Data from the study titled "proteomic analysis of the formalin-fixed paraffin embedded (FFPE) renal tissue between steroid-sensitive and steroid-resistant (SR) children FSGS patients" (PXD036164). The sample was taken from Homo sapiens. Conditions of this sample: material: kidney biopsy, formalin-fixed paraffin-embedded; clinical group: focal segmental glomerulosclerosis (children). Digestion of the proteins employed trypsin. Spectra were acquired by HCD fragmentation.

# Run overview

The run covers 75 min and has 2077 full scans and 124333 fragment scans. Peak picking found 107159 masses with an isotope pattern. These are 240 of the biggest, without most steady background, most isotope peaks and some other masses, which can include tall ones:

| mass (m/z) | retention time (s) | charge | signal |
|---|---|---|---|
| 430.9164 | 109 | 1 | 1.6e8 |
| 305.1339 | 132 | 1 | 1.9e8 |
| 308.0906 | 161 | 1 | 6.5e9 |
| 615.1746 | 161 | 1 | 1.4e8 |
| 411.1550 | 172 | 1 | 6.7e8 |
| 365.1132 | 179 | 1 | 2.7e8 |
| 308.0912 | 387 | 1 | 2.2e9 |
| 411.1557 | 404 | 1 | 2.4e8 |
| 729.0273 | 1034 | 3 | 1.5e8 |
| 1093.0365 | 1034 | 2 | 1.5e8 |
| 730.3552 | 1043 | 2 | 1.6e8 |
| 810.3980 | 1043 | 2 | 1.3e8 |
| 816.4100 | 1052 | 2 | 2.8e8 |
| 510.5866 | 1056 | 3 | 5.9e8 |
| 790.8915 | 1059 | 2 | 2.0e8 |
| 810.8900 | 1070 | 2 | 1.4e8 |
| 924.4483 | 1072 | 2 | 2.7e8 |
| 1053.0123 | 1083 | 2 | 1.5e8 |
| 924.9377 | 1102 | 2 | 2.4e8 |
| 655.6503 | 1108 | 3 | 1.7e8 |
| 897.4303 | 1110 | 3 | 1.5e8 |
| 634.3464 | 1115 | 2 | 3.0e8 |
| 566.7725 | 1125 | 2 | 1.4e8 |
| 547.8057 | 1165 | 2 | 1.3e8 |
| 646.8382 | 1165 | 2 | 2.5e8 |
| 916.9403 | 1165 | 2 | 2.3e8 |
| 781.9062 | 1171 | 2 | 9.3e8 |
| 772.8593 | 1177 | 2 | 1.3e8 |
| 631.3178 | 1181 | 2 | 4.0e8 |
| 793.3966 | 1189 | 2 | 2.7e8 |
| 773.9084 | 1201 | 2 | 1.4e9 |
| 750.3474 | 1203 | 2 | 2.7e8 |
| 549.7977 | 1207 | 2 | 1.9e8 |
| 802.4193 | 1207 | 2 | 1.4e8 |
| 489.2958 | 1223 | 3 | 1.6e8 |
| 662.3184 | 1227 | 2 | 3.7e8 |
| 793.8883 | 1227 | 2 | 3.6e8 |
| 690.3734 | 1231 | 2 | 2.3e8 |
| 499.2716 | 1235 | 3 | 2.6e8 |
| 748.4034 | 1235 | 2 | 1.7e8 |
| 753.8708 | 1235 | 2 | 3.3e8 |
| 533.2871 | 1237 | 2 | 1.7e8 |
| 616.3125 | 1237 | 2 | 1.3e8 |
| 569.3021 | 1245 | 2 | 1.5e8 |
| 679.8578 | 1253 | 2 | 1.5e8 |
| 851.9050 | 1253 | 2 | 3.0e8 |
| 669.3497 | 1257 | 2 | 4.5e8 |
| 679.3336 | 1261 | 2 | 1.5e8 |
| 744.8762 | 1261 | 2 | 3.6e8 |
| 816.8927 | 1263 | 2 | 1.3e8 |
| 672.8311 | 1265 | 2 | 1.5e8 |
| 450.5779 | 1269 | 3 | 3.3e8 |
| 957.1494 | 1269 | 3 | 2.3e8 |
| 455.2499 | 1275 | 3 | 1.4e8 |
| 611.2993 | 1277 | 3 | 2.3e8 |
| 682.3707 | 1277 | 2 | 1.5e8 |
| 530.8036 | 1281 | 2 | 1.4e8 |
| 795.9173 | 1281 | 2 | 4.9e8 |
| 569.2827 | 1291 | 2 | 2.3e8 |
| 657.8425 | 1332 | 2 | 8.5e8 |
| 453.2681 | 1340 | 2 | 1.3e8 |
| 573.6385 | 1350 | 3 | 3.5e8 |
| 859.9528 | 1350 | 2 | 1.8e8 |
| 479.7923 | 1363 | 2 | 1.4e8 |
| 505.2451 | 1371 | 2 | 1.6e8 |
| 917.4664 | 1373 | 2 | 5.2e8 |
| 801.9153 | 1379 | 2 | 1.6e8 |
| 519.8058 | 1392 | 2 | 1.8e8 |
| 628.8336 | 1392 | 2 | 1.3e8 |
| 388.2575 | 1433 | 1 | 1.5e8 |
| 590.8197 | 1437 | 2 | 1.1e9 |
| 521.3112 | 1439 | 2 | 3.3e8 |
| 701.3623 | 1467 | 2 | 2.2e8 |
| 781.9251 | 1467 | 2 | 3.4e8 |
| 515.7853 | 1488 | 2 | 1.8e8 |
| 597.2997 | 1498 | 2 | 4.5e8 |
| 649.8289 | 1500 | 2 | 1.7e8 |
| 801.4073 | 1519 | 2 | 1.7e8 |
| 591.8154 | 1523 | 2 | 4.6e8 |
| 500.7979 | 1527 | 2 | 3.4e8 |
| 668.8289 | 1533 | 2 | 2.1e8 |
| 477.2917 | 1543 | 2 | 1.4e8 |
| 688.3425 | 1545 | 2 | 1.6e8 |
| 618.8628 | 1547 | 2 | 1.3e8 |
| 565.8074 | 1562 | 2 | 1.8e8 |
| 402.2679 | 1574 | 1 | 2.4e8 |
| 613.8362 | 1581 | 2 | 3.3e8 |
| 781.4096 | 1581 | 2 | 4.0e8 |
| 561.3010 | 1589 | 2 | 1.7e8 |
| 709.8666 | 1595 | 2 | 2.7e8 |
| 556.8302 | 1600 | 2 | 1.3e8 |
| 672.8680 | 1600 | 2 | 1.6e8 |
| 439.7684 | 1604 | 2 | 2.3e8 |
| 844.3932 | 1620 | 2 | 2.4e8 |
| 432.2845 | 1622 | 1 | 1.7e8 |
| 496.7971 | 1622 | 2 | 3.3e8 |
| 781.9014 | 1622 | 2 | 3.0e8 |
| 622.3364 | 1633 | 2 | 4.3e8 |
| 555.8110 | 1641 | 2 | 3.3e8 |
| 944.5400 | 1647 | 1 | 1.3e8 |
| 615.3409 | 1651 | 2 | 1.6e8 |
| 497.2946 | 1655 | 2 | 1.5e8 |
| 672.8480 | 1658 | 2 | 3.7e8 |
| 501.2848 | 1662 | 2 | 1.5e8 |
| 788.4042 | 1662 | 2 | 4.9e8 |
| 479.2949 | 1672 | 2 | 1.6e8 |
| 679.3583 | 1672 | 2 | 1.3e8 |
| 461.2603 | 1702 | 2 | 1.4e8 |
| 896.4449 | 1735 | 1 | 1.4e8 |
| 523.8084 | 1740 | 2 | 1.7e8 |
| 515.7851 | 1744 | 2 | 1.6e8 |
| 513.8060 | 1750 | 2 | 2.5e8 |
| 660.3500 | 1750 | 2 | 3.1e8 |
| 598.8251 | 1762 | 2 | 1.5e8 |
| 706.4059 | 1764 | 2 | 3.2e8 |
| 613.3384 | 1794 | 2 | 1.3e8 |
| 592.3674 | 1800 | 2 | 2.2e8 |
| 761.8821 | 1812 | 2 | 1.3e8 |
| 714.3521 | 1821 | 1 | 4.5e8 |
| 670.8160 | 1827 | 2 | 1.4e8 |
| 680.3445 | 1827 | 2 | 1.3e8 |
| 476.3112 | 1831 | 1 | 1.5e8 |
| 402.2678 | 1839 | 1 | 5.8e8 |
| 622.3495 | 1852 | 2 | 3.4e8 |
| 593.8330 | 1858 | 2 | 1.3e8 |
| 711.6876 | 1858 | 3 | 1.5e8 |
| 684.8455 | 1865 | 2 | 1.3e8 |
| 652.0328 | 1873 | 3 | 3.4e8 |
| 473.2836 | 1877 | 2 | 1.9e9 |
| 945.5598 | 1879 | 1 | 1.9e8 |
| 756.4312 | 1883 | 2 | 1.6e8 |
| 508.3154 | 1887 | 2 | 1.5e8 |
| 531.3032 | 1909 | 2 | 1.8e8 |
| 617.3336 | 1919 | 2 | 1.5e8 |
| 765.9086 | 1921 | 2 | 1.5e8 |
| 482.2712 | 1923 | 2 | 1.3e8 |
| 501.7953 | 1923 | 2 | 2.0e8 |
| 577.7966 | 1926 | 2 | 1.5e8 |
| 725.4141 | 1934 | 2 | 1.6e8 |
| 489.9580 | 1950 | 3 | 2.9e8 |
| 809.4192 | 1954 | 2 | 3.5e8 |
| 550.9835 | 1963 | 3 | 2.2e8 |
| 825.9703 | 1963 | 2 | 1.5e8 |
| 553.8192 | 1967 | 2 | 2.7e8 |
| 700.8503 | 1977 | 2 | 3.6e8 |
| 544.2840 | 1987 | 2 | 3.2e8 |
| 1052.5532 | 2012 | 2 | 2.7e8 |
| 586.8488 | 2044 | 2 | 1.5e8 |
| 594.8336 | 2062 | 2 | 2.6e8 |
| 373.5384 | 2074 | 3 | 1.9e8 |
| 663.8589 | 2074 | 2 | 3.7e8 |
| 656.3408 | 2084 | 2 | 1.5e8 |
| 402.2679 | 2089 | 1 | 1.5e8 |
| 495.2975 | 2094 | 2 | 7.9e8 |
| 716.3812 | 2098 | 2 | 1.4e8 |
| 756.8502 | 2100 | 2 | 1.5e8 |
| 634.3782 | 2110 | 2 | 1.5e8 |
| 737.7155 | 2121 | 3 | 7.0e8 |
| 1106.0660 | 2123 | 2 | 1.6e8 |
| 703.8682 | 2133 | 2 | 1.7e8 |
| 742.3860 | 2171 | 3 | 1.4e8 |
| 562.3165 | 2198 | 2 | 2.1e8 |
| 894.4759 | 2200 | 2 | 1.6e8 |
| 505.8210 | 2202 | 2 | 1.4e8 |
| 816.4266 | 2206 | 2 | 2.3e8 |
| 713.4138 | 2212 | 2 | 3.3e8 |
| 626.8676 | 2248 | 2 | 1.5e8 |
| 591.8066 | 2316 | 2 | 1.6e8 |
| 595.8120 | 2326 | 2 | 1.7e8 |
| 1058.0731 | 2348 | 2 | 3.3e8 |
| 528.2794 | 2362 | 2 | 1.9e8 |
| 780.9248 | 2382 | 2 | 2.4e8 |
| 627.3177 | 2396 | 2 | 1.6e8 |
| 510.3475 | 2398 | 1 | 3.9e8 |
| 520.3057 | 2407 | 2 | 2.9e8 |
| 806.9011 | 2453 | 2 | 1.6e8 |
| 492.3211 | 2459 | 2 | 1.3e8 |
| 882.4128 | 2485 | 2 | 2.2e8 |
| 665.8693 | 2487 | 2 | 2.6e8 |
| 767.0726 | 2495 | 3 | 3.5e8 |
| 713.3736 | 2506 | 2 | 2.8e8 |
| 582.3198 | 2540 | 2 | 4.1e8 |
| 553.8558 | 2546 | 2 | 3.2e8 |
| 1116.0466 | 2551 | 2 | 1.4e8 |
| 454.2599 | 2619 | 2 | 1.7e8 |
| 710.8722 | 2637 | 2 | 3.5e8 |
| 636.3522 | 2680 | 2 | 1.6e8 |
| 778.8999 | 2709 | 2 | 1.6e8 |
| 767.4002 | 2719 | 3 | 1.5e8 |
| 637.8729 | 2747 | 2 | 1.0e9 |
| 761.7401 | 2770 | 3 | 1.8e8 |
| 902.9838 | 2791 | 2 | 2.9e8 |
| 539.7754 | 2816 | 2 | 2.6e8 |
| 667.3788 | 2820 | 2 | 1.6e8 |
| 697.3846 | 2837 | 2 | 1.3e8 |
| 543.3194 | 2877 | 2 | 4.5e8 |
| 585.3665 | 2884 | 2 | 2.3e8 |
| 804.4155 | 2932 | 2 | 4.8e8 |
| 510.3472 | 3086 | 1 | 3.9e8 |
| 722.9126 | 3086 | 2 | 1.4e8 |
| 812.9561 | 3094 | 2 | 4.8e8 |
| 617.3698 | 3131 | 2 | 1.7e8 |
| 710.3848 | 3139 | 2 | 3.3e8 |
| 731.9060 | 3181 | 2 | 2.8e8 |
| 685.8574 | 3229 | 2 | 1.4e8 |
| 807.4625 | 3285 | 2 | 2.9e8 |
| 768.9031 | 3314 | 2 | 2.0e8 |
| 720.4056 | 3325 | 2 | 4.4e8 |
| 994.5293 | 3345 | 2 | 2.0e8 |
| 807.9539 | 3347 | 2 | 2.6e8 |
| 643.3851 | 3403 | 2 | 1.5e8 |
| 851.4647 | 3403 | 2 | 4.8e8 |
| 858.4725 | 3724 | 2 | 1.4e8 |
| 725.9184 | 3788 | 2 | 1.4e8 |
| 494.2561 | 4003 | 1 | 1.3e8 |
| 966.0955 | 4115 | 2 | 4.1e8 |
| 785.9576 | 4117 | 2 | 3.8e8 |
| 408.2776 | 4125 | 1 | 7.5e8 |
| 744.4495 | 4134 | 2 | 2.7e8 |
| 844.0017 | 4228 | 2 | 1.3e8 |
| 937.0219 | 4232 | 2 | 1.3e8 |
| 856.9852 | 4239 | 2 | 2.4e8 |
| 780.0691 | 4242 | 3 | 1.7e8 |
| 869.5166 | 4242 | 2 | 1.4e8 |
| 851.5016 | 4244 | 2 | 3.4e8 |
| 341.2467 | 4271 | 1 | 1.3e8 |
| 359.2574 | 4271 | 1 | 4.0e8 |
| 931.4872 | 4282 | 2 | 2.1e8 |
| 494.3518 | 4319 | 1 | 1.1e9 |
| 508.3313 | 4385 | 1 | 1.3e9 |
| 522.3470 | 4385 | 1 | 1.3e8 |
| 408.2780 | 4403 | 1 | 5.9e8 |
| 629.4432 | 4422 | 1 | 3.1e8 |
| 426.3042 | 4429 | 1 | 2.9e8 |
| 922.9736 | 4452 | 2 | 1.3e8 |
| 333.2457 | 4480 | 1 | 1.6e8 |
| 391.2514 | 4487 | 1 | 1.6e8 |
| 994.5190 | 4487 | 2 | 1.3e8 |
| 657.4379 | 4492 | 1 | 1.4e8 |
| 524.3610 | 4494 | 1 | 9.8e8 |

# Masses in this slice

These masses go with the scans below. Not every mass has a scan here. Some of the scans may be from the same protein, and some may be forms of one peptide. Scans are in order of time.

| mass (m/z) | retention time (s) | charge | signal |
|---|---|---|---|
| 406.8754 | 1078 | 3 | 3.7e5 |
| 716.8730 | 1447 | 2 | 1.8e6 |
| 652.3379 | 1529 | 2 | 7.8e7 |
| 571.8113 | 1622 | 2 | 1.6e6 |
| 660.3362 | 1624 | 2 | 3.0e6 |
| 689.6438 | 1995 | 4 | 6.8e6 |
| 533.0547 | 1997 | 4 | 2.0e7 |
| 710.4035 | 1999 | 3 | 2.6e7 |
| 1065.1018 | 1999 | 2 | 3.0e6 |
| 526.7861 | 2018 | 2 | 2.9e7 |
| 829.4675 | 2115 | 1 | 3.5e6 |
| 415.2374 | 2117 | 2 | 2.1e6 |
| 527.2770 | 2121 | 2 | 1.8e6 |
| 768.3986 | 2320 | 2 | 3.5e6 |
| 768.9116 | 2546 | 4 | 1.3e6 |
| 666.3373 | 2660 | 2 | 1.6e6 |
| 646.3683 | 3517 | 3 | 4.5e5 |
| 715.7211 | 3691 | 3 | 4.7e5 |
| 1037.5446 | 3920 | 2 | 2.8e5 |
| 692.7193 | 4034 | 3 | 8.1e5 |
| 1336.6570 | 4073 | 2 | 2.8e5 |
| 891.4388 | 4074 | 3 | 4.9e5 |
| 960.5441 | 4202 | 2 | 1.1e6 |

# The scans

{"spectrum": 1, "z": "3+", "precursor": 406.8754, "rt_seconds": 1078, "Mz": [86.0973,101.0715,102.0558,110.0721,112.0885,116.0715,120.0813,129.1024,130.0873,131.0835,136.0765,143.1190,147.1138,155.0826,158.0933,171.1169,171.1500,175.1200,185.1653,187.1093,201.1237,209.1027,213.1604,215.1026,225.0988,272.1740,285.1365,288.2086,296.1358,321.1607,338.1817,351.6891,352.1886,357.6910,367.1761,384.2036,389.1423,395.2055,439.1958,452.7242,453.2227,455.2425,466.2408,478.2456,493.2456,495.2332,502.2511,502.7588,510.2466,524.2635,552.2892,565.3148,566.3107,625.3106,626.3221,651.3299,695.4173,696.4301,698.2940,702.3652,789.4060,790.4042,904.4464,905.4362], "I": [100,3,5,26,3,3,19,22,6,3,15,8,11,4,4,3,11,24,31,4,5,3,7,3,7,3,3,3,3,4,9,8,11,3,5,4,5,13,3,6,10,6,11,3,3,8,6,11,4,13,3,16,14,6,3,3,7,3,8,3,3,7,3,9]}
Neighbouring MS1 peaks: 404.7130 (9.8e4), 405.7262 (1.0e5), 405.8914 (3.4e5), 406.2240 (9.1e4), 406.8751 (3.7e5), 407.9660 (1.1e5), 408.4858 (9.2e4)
Putative peptide: DKWSHFDRK (0.98)
Annotated peaks: 147.1138: y1+ | 565.3148: y4+ | 702.3652: y5+ | 351.6891: y5++ | 789.4060: y6+ | 395.2055: y6++ | 552.2892: y8++ | 129.1024: y1-H2O+ | 130.0873: y1-NH3+ | 110.0721: imm(H) | 112.0885: imm(R-NH3) | 120.0813: imm(F)

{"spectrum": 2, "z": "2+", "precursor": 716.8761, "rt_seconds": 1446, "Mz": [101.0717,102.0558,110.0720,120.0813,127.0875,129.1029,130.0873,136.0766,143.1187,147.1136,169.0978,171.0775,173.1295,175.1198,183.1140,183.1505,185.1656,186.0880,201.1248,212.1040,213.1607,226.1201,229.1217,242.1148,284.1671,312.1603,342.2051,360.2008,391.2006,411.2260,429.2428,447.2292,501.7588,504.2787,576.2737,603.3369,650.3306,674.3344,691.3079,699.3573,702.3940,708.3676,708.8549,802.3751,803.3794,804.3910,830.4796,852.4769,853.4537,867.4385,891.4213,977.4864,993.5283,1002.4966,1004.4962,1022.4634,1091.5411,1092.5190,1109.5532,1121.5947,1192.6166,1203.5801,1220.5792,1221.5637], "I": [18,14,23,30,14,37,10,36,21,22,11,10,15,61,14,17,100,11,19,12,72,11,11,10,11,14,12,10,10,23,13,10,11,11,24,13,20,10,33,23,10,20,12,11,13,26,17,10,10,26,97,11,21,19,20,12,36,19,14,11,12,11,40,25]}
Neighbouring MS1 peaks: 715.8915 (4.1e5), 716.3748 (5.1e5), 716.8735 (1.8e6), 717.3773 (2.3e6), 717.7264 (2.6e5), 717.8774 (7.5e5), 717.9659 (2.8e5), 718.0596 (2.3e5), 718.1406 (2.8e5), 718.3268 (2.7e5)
Putative peptide: LVESISLDENGTR (0.99)
Annotated peaks: 175.1198: y1+ | 447.2292: y4+ | 576.2737: y5+ | 691.3079: y6+ | 804.3910: y7+ | 891.4213: y8+ | 1004.4962: y9+ | 1091.5411: y10+ | 1220.5792: y11+ | 213.1607: b2+ | 342.2051: b3+ | 429.2428: b4+ | 411.2260: b4-H2O+ | 185.1656: a2+ | 708.3676: prec-NH3++ | 173.1295: int SI-CO | 183.1140: int SI-H2O | 201.1248: int SI | 229.1217: int VE | 102.0558: imm(E)

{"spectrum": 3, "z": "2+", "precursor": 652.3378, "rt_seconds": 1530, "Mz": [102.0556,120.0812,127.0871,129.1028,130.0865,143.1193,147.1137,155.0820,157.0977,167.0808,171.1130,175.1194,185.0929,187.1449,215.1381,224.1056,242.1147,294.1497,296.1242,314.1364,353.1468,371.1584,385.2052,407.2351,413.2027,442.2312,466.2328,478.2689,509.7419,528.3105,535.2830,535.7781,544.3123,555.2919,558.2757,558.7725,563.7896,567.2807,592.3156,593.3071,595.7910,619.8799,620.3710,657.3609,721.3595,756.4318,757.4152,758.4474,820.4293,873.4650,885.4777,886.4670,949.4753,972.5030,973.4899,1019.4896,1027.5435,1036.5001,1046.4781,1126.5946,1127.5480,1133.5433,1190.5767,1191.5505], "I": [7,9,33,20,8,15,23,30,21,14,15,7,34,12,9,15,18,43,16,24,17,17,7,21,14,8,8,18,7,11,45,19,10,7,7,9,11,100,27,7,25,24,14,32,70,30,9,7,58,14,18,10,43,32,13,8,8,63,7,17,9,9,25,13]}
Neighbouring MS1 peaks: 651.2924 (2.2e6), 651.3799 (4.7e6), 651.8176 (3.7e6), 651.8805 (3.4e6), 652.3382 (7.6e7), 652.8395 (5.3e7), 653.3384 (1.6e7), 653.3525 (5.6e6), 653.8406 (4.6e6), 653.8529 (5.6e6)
Putative peptide: IGPSEVENALM(ox)K (0.99)
Annotated peaks: 147.1137: y1+ | 294.1497: y2+ | 407.2351: y3+ | 478.2689: y4+ | 592.3156: y5+ | 721.3595: y6+ | 820.4293: y7+ | 949.4753: y8+ | 1036.5001: y9+ | 1133.5433: y10+ | 567.2807: y10++ | 1190.5767: y11+ | 595.7910: y11++ | 171.1130: b2+ | 129.1028: y1-H2O+ | 130.0865: y1-NH3+ | 657.3609: y6-CH4SO+ | 756.4318: y7-CH4SO+ | 885.4777: y8-CH4SO+ | 972.5030: y9-CH4SO+ | 1019.4896: y9-NH3+ | 509.7419: y9-H2O++ | 535.2830: y10-CH4SO++ | 558.2757: y10-H2O++ | 558.7725: y10-NH3++ | 563.7896: y11-CH4SO++ | 466.2328: b5-H2O+ | 143.1193: a2+ | 127.0871: int GP-CO | 155.0820: int GP | 157.0977: int PS-CO | 167.0808: int PS-H2O | 185.0929: int PS | 224.1056: int GPS-H2O | 242.1147: int GPS | 296.1242: int PSE-H2O | 314.1364: int PSE | 371.1584: int GPSE | 413.2027: int PSEV | 102.0556: imm(E)

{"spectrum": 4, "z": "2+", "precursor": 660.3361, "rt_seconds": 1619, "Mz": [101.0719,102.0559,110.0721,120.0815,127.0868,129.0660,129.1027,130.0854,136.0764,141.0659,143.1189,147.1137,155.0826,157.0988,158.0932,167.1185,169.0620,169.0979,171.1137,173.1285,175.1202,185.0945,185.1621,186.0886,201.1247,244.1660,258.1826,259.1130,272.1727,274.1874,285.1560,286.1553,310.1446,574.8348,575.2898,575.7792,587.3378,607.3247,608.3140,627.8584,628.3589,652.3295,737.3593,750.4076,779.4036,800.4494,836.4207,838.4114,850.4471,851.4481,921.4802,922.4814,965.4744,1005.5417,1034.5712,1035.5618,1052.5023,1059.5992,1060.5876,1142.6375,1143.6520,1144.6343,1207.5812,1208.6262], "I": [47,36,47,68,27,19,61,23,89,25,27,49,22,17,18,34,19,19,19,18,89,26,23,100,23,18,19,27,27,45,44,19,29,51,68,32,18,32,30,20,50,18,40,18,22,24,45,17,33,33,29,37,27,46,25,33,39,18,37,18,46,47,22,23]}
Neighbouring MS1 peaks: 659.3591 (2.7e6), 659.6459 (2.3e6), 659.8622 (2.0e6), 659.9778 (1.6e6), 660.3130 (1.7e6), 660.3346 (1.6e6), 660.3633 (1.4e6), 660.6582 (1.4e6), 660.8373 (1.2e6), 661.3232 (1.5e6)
Compared with scan 3, the neutral mass is about 16.00 Da heavier. Recurring here: scan 3's b2+ and y1+. Shifted by that mass: scan 3's y2+ to 310.1446, y5+ to 608.3140, y6+ to 737.3593, y7+ to 836.4207, y8+ to 965.4744.
Putative peptide: IGPSEVENALM(diox)K (0.90)
Annotated peaks: 147.1137: y1+ | 310.1446: y2+ | 608.3140: y5+ | 737.3593: y6+ | 836.4207: y7+ | 965.4744: y8+ | 1052.5023: y9+ | 575.2898: y10++ | 171.1137: b2+ | 129.1027: y1-H2O+ | 130.0854: y1-NH3+ | 143.1189: a2+ | 102.0559: imm(E)

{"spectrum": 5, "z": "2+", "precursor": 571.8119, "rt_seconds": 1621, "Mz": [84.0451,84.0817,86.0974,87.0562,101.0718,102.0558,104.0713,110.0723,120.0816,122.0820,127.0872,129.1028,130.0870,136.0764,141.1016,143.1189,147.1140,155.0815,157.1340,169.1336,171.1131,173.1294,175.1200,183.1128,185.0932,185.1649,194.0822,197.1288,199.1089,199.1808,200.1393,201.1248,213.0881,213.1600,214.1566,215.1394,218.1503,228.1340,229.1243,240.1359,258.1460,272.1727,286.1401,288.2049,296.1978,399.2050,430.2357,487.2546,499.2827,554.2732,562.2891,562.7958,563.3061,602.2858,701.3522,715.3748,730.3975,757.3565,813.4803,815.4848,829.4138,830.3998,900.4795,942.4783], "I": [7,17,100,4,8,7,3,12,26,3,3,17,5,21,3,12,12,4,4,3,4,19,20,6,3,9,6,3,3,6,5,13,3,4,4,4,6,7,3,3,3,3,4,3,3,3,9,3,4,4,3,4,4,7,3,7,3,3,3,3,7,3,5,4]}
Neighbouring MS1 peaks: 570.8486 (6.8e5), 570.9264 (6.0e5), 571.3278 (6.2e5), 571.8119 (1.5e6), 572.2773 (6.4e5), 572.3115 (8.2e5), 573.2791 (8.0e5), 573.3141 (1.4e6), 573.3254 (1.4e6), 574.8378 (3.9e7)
Putative peptide: LSLNID(cam)PDAK (0.50) / LSLNIDPD(cam)AK (0.20) / something unlisted (0.30)
Annotated peaks, taking the likeliest candidate: 147.1140: y1+ | 218.1503: y2+ | 430.2357: y4+ | 602.2858: y5+ | 715.3748: y6+ | 829.4138: y7+ | 942.4783: y8+ | 201.1248: b2+ | 129.1028: y1-H2O+ | 130.0870: y1-NH3+ | 200.1393: y2-H2O+ | 183.1128: b2-H2O+ | 296.1978: b3-H2O+ | 173.1294: a2+ | 562.7958: prec-H2O++ | 563.3061: prec-NH3++ | 185.0932: int PD-CO | 213.0881: int PD | 258.1460: int ID(cam)-CO | 286.1401: int ID(cam) | 84.0817: imm(K-NH3) | 86.0974: imm(L/I) | 87.0562: imm(N)

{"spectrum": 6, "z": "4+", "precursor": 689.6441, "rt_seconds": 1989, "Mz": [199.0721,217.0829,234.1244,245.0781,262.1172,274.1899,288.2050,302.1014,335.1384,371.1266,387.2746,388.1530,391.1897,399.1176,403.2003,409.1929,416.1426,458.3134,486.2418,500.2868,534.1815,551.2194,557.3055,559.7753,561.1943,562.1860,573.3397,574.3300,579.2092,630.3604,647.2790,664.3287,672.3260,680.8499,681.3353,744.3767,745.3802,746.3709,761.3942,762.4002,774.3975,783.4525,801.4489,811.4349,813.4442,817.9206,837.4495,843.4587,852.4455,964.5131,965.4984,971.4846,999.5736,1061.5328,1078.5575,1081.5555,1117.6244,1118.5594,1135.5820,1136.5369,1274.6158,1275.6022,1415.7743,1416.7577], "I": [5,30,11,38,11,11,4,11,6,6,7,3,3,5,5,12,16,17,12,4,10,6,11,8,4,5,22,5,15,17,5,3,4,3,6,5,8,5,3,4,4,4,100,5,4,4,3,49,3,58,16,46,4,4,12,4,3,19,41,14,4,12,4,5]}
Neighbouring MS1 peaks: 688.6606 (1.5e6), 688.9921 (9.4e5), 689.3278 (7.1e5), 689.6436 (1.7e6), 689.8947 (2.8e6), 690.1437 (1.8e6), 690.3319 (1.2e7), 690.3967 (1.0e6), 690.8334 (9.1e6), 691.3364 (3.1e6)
Putative peptide: VKPIRPIGIFSGYVENPDKTAANIR (0.45) / something unlisted (0.55)
Annotated peaks: 288.2050: y2+ | 774.3975: y14++ | 817.9206: y15++ | 1081.5555: y20++ | 843.4587: y23+++
Another precursor seems to contribute: DEGNYLDDALVR/2 at m/z 690.33, with 245.0781: b2+ | 274.1899: y2+ | 302.1014: b3+ | 387.2746: y3+ | 416.1426: b4+ | 458.3134: y4+ | 573.3397: y5+ | 579.2092: b5+ | 801.4489: y7+ | 964.5131: y8+ | 1078.5575: y9+ | 1135.5820: y10+

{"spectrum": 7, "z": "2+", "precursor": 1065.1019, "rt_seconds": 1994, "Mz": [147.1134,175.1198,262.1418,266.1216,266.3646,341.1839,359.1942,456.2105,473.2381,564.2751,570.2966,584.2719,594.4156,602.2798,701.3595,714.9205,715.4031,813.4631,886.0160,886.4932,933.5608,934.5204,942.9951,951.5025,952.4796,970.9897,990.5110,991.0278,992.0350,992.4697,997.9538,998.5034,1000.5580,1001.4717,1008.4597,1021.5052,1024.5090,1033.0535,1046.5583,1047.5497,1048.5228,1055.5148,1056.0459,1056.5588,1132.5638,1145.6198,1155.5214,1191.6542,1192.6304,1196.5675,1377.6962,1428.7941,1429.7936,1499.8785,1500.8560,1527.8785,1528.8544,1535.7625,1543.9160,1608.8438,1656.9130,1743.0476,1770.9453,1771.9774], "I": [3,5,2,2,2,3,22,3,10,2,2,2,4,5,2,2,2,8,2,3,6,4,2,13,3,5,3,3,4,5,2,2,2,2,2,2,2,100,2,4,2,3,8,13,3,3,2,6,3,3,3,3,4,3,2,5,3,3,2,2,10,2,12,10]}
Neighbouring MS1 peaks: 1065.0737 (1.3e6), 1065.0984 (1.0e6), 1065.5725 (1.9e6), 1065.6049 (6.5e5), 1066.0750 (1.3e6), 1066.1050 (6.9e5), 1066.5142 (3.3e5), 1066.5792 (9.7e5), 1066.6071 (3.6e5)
Putative peptide: VKPIRPIGIFSGYVENPDK (0.99)
Annotated peaks: 147.1134: y1+ | 262.1418: y2+ | 359.1942: y3+ | 473.2381: y4+ | 602.2798: y5+ | 701.3595: y6+ | 1008.4597: y9+ | 1155.5214: y10+ | 1535.7625: y14+ | 951.5025: y17++ | 594.4156: b5+ | 714.9205: b13++ | 1527.8785: b14+ | 886.0160: b16++ | 934.5204: b17++ | 992.0350: b18++ | 341.1839: y3-H2O+ | 456.2105: y4-NH3+ | 584.2719: y5-H2O+ | 942.9951: y17-NH3++ | 1056.5588: prec-NH3++

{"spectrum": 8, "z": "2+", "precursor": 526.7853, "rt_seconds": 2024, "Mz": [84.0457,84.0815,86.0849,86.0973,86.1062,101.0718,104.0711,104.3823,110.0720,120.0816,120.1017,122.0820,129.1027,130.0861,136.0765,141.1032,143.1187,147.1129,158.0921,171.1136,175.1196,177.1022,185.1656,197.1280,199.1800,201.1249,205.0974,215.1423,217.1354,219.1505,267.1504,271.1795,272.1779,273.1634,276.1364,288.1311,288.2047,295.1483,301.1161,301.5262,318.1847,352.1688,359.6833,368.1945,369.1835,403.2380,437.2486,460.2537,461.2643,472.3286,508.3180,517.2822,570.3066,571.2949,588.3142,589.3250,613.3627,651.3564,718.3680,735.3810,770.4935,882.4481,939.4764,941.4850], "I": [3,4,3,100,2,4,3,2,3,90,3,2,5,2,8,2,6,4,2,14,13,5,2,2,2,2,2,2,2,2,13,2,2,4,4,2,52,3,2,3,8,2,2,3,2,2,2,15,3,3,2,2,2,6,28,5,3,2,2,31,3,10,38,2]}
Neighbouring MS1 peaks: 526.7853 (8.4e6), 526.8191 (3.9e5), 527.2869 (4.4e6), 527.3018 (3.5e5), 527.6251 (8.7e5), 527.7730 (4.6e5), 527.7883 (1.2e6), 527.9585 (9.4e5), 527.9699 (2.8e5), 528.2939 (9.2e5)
Putative peptide: IGFFQGDIR (0.99)
Annotated peaks: 175.1196: y1+ | 288.2047: y2+ | 460.2537: y4+ | 588.3142: y5+ | 735.3810: y6+ | 368.1945: y6++ | 882.4481: y7+ | 939.4764: y8+ | 171.1136: b2+ | 318.1847: b3+ | 158.0921: y1-NH3+ | 271.1795: y2-NH3+ | 570.3066: y5-H2O+ | 359.6833: y6-NH3++ | 143.1187: a2+ | 177.1022: int GF-CO | 205.0974: int GF | 267.1504: int FF-CO | 276.1364: int FQ | 295.1483: int FF | 301.1161: int QGD | 352.1688: int GFF | 84.0457: imm(Q-NH3) | 86.0973: imm(L/I) | 101.0718: imm(Q) | 120.0816: imm(F)

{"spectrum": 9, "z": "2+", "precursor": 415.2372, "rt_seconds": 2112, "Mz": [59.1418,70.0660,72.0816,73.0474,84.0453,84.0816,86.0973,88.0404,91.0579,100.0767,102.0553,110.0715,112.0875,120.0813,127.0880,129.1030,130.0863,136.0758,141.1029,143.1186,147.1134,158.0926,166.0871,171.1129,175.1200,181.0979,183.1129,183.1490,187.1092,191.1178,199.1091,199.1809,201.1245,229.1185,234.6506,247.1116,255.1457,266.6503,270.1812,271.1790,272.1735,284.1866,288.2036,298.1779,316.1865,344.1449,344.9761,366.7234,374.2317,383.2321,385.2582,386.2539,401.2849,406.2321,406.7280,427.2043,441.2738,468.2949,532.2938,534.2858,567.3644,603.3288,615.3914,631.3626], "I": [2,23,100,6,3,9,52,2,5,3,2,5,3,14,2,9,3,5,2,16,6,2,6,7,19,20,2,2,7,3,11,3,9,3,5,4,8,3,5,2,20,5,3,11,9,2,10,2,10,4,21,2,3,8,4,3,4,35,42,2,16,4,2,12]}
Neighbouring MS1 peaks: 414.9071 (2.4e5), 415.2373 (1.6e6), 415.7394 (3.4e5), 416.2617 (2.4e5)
Putative peptide: (fo)-VAVM(ox)LPR (0.85) / something unlisted (0.15)
Annotated peaks: 175.1200: y1+ | 272.1735: y2+ | 385.2582: y3+ | 532.2938: y4+ | 266.6503: y4++ | 631.3626: y5+ | 316.1865: y5++ | 199.1091: b2+ | 298.1779: b3+ | 158.0926: y1-NH3+ | 255.1457: y2-NH3+ | 468.2949: y4-CH4SO+ | 234.6506: y4-CH4SO++ | 567.3644: y5-CH4SO+ | 284.1866: y5-CH4SO++ | 181.0979: b2-H2O+ | 427.2043: b4-H2O+ | 100.0767: a1+ | 171.1129: a2+ | 270.1812: a3+ | 406.2321: prec-H2O++ | 247.1116: int VM(ox) | 70.0660: imm(P) | 72.0816: imm(V) | 86.0973: imm(L/I) | 112.0875: imm(R-NH3)

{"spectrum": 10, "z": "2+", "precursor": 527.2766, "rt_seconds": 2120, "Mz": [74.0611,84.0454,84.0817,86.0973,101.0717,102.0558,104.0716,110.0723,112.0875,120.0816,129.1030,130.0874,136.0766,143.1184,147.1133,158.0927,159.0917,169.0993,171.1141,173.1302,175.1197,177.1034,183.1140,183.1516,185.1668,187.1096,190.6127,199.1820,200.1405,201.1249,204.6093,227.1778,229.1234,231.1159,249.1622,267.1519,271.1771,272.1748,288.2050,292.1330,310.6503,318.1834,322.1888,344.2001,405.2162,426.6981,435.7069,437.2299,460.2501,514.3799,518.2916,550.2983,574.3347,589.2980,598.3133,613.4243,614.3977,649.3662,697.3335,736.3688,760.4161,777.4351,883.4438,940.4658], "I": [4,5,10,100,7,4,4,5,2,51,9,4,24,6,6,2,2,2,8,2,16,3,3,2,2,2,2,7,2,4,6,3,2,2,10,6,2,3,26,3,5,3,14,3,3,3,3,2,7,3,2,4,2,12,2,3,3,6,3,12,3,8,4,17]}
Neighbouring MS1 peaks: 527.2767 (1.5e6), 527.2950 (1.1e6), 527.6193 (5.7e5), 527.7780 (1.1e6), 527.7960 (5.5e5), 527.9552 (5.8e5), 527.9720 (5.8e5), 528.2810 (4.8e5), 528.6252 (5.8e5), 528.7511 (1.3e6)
Relative to scan 8, the neutral mass is about 0.98 Da heavier. The peaks in common include that scan's b2+, b3+, y1+, y2+ and y4+. Shifted by that mass: that scan's y5+ to 589.2980, y6+ to 736.3688, y7+ to 883.4438, y8+ to 940.4658.
Putative peptide: IGFFQ(deam)GDIR (0.99)
Annotated peaks: 175.1197: y1+ | 288.2050: y2+ | 460.2501: y4+ | 589.2980: y5+ | 736.3688: y6+ | 883.4438: y7+ | 940.4658: y8+ | 171.1141: b2+ | 318.1834: b3+ | 158.0927: y1-NH3+ | 271.1771: y2-NH3+ | 143.1184: a2+ | 86.0973: imm(L/I) | 112.0875: imm(R-NH3) | 120.0816: imm(F)

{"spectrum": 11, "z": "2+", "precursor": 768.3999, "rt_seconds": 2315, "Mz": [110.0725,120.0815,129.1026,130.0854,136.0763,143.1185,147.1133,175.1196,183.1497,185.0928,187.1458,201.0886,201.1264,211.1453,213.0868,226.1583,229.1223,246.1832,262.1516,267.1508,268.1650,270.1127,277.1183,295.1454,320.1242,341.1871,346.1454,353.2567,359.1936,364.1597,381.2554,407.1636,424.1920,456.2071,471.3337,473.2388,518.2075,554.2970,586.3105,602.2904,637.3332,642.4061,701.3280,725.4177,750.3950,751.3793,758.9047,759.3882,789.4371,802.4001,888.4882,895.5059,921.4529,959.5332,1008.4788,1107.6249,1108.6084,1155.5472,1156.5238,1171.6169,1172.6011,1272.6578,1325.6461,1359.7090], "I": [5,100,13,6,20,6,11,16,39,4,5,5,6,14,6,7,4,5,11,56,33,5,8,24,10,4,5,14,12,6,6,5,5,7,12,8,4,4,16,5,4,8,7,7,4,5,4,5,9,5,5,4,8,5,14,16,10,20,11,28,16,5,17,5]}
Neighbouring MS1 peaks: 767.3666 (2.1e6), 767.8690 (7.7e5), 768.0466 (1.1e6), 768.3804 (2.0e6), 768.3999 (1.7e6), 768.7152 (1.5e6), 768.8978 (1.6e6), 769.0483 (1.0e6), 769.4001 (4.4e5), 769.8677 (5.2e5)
Relative to scan 7, this peptide measures about 593.40 Da lighter. The peaks in common include that scan's y1+, y3+, y4+, y5+, y9+ and y10+.
Putative peptide: PIGIFSGYVENPDK (0.99)
Annotated peaks: 147.1133: y1+ | 359.1936: y3+ | 473.2388: y4+ | 602.2904: y5+ | 921.4529: y8+ | 1008.4788: y9+ | 1155.5472: y10+ | 1325.6461: y12+ | 211.1453: b2+ | 268.1650: b3+ | 381.2554: b4+ | 129.1026: y1-H2O+ | 130.0854: y1-NH3+ | 341.1871: y3-H2O+ | 456.2071: y4-NH3+ | 424.1920: y7-NH3++ | 183.1497: a2+ | 353.2567: a4+ | 759.3882: prec-H2O++ | 185.0928: int PD-CO | 213.0868: int PD | 120.0815: imm(F) | 136.0763: imm(Y)

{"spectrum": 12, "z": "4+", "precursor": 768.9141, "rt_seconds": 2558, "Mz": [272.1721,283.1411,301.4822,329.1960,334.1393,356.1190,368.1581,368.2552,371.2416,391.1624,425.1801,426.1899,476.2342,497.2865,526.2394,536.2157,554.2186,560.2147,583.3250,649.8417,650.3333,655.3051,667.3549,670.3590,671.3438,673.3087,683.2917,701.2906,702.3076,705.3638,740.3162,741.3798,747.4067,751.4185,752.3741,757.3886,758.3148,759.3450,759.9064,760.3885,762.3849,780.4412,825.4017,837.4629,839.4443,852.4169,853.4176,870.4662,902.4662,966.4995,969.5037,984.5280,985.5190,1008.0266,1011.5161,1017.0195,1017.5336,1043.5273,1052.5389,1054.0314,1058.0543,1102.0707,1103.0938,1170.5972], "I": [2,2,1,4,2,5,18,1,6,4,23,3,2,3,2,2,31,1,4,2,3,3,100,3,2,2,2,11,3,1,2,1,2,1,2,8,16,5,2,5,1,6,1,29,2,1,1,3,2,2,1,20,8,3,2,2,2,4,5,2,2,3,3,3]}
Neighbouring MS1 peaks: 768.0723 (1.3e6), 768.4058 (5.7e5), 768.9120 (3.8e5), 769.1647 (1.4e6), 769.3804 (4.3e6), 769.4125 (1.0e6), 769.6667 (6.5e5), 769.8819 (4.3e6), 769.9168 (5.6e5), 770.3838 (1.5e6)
Putative peptide: not identified

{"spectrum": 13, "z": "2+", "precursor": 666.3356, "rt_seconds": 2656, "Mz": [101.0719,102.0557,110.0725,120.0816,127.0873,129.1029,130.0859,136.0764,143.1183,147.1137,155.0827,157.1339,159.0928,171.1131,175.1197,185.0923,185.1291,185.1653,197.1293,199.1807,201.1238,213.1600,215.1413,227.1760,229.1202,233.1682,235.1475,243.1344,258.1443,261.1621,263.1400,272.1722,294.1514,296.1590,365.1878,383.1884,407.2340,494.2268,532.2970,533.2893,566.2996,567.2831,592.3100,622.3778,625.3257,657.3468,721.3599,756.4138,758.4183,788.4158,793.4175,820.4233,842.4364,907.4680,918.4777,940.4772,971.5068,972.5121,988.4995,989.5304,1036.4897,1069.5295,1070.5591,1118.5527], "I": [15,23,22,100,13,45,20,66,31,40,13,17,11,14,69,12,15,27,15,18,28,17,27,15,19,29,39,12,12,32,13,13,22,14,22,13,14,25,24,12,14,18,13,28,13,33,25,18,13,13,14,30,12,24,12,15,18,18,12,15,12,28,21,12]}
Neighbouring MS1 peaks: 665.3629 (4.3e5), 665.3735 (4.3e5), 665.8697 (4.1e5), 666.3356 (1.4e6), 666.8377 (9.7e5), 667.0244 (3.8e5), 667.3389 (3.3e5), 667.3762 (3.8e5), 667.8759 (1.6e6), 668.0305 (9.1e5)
Compared with scan 3, the neutral mass is about 28.00 Da heavier. Shared peaks include that scan's y1+, y2+, y3+, y5+, y6+, y7+, y9+ and y10++.
Putative peptide: (fo)-IGPSEVENALM(ox)K (0.90)
Annotated peaks: 147.1137: y1+ | 294.1514: y2+ | 407.2340: y3+ | 592.3100: y5+ | 721.3599: y6+ | 820.4233: y7+ | 1036.4897: y9+ | 567.2831: y10++ | 296.1590: b3+ | 383.1884: b4+ | 129.1029: y1-H2O+ | 130.0859: y1-NH3+ | 365.1878: b4-H2O+ | 494.2268: b5-H2O+ | 171.1131: a2+ | 102.0557: imm(E)

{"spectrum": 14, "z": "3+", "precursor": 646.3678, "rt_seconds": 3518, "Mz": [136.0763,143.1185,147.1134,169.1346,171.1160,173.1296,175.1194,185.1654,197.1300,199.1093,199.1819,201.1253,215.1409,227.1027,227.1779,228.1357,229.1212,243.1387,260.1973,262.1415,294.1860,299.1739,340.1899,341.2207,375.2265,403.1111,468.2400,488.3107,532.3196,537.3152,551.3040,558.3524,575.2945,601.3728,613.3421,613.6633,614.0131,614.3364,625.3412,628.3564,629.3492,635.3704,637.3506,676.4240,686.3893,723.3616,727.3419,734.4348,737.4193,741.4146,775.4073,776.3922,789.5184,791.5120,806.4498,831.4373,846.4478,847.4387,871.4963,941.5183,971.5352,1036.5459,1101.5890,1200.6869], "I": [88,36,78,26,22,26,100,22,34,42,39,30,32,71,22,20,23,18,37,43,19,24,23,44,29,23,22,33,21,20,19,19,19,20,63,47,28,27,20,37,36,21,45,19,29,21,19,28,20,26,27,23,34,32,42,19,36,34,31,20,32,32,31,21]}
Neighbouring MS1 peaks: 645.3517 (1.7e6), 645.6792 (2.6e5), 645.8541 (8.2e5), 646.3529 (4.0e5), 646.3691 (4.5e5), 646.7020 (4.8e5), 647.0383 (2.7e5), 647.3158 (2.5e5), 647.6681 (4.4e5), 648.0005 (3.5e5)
Putative peptide: VPELQGLVTEHVFLLDK (0.99)
Annotated peaks: 147.1134: y1+ | 262.1415: y2+ | 375.2265: y3+ | 488.3107: y4+ | 635.3704: y5+ | 734.4348: y6+ | 871.4963: y7+ | 1101.5890: y9+ | 551.3040: y9++ | 806.4498: y14++ | 613.3421: y16+++ | 197.1300: b2+ | 737.4193: b7+ | 741.4146: y13-NH3++ | 169.1346: a2+ | 299.1739: int LQG | 340.1899: int PEL

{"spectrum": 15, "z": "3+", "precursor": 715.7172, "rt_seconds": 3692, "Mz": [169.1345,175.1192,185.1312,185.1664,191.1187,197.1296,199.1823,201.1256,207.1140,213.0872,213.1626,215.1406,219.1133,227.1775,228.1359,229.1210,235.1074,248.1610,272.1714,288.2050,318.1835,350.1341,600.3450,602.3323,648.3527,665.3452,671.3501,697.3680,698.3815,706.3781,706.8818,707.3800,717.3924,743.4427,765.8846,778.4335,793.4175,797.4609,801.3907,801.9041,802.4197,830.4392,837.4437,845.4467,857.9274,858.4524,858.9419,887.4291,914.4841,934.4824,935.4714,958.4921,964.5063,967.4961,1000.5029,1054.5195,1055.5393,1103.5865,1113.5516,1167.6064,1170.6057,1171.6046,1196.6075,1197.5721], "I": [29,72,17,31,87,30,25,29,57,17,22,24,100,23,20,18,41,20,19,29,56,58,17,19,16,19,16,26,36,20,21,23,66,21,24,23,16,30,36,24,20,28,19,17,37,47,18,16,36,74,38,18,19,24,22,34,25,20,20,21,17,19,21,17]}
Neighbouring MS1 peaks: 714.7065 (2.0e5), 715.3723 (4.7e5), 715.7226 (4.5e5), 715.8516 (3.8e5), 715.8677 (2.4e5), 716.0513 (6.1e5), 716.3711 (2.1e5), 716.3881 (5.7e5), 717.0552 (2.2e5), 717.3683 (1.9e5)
Putative peptide: AFVILASQ(deam)FLSHDPEQLTK (0.95)
Annotated peaks: 248.1610: y2+ | 830.4392: y7+ | 967.4961: y8+ | 1054.5195: y9+ | 1167.6064: y10+ | 765.8846: y13++ | 801.3907: y14++ | 857.9274: y15++ | 914.4841: y16++ | 219.1133: b2+ | 318.1835: b3+ | 600.3450: y5-H2O+ | 698.3815: y6-NH3+ | 706.8818: b13-H2O++ | 191.1187: a2+ | 707.3800: b13-H2O++ 13C

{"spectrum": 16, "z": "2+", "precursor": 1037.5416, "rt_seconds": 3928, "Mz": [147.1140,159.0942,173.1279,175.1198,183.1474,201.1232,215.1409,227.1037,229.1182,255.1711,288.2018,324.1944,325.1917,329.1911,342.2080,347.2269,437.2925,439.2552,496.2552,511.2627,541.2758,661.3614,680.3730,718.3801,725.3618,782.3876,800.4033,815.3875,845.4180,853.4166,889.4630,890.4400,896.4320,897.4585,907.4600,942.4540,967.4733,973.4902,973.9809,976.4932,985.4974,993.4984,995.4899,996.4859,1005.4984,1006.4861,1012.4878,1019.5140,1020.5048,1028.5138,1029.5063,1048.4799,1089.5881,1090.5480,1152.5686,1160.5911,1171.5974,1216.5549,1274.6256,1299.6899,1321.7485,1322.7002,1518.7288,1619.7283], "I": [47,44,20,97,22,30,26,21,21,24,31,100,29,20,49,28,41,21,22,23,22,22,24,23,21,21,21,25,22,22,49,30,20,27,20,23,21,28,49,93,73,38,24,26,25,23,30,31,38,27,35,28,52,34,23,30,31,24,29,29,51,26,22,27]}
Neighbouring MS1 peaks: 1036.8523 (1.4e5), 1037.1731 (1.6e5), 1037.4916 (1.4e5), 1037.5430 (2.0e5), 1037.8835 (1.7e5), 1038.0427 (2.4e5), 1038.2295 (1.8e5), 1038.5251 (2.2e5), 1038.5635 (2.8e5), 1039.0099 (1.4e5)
Putative peptide: (fo)-LISLTDENALSGNEELTVK (0.85) / something unlisted (0.15)
Annotated peaks: 147.1140: y1+ | 347.2269: y3+ | 889.4630: y8+ | 976.4932: y9+ | 1089.5881: y10+ | 1518.7288: y14+ | 255.1711: b2+ | 342.2080: b3+ | 800.4033: b7+ | 985.4974: b9+ | 324.1944: b3-H2O+ | 782.3876: b7-H2O+ | 896.4320: b8-H2O+ | 967.4733: b9-H2O+ | 1028.5138: prec-H2O++

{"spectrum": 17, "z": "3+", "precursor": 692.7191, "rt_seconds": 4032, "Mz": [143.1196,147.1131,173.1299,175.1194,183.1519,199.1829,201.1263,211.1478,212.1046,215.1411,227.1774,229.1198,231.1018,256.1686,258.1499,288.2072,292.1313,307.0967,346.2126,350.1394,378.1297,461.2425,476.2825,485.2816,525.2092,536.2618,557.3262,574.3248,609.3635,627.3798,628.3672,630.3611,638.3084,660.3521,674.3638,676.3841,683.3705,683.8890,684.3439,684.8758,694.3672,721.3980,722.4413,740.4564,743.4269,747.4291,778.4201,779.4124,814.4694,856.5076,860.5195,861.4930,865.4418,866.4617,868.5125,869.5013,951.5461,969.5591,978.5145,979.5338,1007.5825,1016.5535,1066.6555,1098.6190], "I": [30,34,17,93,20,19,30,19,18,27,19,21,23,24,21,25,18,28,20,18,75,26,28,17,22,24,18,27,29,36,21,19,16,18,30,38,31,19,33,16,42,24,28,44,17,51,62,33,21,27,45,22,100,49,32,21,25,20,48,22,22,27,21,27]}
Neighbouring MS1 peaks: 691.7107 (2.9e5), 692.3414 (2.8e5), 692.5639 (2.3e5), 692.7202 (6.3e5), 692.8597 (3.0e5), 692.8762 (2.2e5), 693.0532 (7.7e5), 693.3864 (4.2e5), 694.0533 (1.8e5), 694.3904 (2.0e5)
Putative peptide: ELK(me)ELLQTELSGFLDAQK (0.55) / E(me)LKELLQTELSGFLDAQK (0.15) / ELKE(me)LLQTELSGFLDAQK (0.15) / something unlisted (0.15)
Annotated peaks, taking the likeliest candidate: 147.1131: y1+ | 346.2126: y3+ | 461.2425: y4+ | 574.3248: y5+ | 721.3980: y6+ | 778.4201: y7+ | 865.4418: y8+ | 978.5145: y9+ | 627.3798: b5+ | 740.4564: b6+ | 868.5125: b7+ | 969.5591: b8+ | 485.2816: b8++ | 1098.6190: b9+ | 258.1499: y2-NH3+ | 609.3635: b5-H2O+ | 722.4413: b6-H2O+ | 951.5461: b8-H2O+ | 476.2825: b8-H2O++ | 215.1411: a2+ | 292.1313: int SGF

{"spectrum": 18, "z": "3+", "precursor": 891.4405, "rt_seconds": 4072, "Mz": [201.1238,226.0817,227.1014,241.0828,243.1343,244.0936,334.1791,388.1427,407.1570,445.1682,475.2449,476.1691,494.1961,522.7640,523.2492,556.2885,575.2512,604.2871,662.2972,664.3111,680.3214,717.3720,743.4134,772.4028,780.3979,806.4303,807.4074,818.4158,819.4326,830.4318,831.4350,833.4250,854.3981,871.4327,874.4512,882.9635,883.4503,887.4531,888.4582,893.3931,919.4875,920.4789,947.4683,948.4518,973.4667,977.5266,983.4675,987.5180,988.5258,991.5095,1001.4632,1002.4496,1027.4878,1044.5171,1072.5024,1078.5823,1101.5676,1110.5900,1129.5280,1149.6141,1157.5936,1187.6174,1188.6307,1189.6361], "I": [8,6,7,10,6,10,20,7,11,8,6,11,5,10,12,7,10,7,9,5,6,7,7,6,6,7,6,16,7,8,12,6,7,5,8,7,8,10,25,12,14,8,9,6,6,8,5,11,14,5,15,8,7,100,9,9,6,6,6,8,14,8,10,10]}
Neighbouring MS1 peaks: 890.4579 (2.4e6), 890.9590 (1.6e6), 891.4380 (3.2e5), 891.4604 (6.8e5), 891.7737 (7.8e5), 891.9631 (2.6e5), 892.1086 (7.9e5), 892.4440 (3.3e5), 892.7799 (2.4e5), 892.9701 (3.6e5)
Putative peptide: FPHLQNC(triox)LAGGESLLPETLENWR (0.35) / something unlisted (0.65)
Annotated peaks: 475.2449: y3+ | 604.2871: y4+ | 717.3720: y5+ | 818.4158: y6+ | 947.4683: y7+ | 1044.5171: y8+ | 522.7640: y8++ | 1157.5936: y9+ | 772.4028: y13++ | 1001.4632: b8+ | 1072.5024: b9+ | 1129.5280: b10+ | 1027.4878: y8-NH3+ | 983.4675: b8-H2O+ | 973.4667: a8+ | 244.0936: int GGE

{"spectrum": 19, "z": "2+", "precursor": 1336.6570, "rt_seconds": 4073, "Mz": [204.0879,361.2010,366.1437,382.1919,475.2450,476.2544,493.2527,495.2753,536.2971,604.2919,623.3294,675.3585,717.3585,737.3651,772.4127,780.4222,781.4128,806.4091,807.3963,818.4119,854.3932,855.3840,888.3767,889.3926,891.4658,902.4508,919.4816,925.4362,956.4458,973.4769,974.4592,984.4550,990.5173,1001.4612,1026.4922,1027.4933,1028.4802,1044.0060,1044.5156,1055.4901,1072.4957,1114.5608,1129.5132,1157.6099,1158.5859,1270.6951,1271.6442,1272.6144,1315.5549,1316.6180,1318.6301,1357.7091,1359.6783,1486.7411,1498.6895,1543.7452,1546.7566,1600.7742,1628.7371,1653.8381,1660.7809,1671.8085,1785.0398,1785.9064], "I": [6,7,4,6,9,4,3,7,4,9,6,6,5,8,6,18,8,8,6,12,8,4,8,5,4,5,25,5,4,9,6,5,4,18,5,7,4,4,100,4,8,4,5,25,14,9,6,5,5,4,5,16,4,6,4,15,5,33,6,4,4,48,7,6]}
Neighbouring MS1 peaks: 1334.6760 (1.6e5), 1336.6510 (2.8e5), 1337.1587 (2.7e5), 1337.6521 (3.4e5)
Putative peptide: FPHLQNC(triox)LAGGESLLPETLENWR (0.90)
Annotated peaks: 361.2010: y2+ | 475.2450: y3+ | 604.2919: y4+ | 717.3585: y5+ | 818.4119: y6+ | 1044.5156: y8+ | 1157.6099: y9+ | 1270.6951: y10+ | 1357.7091: y11+ | 1486.7411: y12+ | 1543.7452: y13+ | 1600.7742: y14+ | 1671.8085: y15+ | 382.1919: b3+ | 495.2753: b4+ | 623.3294: b5+ | 737.3651: b6+ | 888.3767: b7+ | 1001.4612: b8+ | 1072.4957: b9+ | 1129.5132: b10+ | 1315.5549: b12+ | 1026.4922: y8-H2O+ | 1027.4933: y8-NH3+ | 1653.8381: y15-H2O+ | 1498.6895: b14-NH3+ | 493.2527: int HLQN

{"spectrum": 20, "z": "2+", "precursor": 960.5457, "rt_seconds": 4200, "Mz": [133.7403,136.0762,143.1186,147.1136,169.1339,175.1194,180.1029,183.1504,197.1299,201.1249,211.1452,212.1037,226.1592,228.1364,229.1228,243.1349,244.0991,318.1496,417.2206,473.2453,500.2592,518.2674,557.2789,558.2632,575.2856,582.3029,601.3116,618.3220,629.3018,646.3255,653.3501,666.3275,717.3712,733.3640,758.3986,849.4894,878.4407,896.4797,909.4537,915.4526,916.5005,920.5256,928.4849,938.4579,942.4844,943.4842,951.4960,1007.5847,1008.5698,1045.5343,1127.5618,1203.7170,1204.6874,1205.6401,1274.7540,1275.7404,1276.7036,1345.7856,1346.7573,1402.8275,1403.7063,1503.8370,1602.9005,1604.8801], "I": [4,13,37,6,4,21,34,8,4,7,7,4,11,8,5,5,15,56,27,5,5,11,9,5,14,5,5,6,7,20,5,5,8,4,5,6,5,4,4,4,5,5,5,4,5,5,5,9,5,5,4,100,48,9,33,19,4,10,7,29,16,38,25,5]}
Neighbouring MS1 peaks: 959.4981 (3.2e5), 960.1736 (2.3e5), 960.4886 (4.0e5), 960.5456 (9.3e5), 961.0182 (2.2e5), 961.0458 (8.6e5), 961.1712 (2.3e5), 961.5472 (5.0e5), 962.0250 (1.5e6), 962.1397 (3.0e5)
Putative peptide: (cam)-LM(ox)VTGAAPVSATVLTFLR (0.40) / something unlisted (0.60)
Annotated peaks: 175.1194: y1+ | 1007.5847: y9+ | 1203.7170: y11+ | 1274.7540: y12+ | 1345.7856: y13+ | 1402.8275: y14+ | 1503.8370: y15+ | 1602.9005: y16+ | 318.1496: b2+ | 417.2206: b3+ | 518.2674: b4+ | 575.2856: b5+ | 646.3255: b6+ | 717.3712: b7+ | 500.2592: b4-H2O+ | 557.2789: b5-H2O+ | 849.4894: b9-CH4SO+ | 143.1186: a1+ | 169.1339: int PV-CO | 197.1299: int PV | 201.1249: int VT

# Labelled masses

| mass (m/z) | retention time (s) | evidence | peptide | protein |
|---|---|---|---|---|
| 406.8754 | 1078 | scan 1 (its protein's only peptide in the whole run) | DKWSHFDRK | SLC9A3 (rests on one peptide) |
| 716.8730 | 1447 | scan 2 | LVESISLDENGTR | RNF213 |
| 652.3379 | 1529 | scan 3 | IGPSEVENALM(ox)K | ACSM2B |
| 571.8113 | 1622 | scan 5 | LSLNID(cam)PDAK (uncertain) | HSP90B1, if the peptide is right |
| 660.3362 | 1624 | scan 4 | IGPSEVENALM(diox)K | ACSM2B |
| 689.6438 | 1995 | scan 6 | VKPIRPIGIFSGYVENPDKTAANIR (only a guess) | ACSM2B, if the peptide is right |
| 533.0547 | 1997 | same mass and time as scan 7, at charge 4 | VKPIRPIGIFSGYVENPDK | ACSM2B |
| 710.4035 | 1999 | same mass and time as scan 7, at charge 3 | VKPIRPIGIFSGYVENPDK | ACSM2B |
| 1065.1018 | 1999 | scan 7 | VKPIRPIGIFSGYVENPDK | ACSM2B |
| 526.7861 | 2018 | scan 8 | IGFFQGDIR | ACSL1 |
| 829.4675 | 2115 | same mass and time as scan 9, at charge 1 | (fo)-VAVM(ox)LPR | ACSM2B |
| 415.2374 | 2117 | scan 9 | (fo)-VAVM(ox)LPR | ACSM2B |
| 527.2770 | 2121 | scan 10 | IGFFQ(deam)GDIR | ACSL1 |
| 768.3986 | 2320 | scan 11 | PIGIFSGYVENPDK | ACSM2B |
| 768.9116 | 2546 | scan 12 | unassigned | - |
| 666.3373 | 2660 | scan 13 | (fo)-IGPSEVENALM(ox)K | ACSM2B |
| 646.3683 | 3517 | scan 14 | VPELQGLVTEHVFLLDK | RNF213 |
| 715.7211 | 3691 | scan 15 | AFVILASQ(deam)FLSHDPEQLTK | ACSM2B |
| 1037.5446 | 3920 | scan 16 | (fo)-LISLTDENALSGNEELTVK | HSP90B1 |
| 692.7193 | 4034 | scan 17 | ELK(me)ELLQTELSGFLDAQK (site uncertain) | S100A1 |
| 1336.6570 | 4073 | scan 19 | FPHLQNC(triox)LAGGESLLPETLENWR | ACSM2B |
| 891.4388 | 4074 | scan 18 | FPHLQNC(triox)LAGGESLLPETLENWR (only a guess) | ACSM2B, if the peptide is right |
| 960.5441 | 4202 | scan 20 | (cam)-LM(ox)VTGAAPVSATVLTFLR (only a guess) | ACSL1, if the peptide is right |

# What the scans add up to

- Scans 2 and 14: 2 peptides of E3 ubiquitin-protein ligase RNF213 (RNF213, Q63HN8). These scans cover residues 2601-2613 and 3941-3957 of its 5207 residues.
- Scans 3, 4, 7, 9, 11, 13, 15 and 19: 6 peptides of Acyl-coenzyme A synthetase ACSM2B, mitochondrial (ACSM2B, Q68CK6). These scans cover residues 109-115, 328-350, 414-432, 473-484 and 507-525 of its 577 residues. Scans 6 and 18 may belong here too.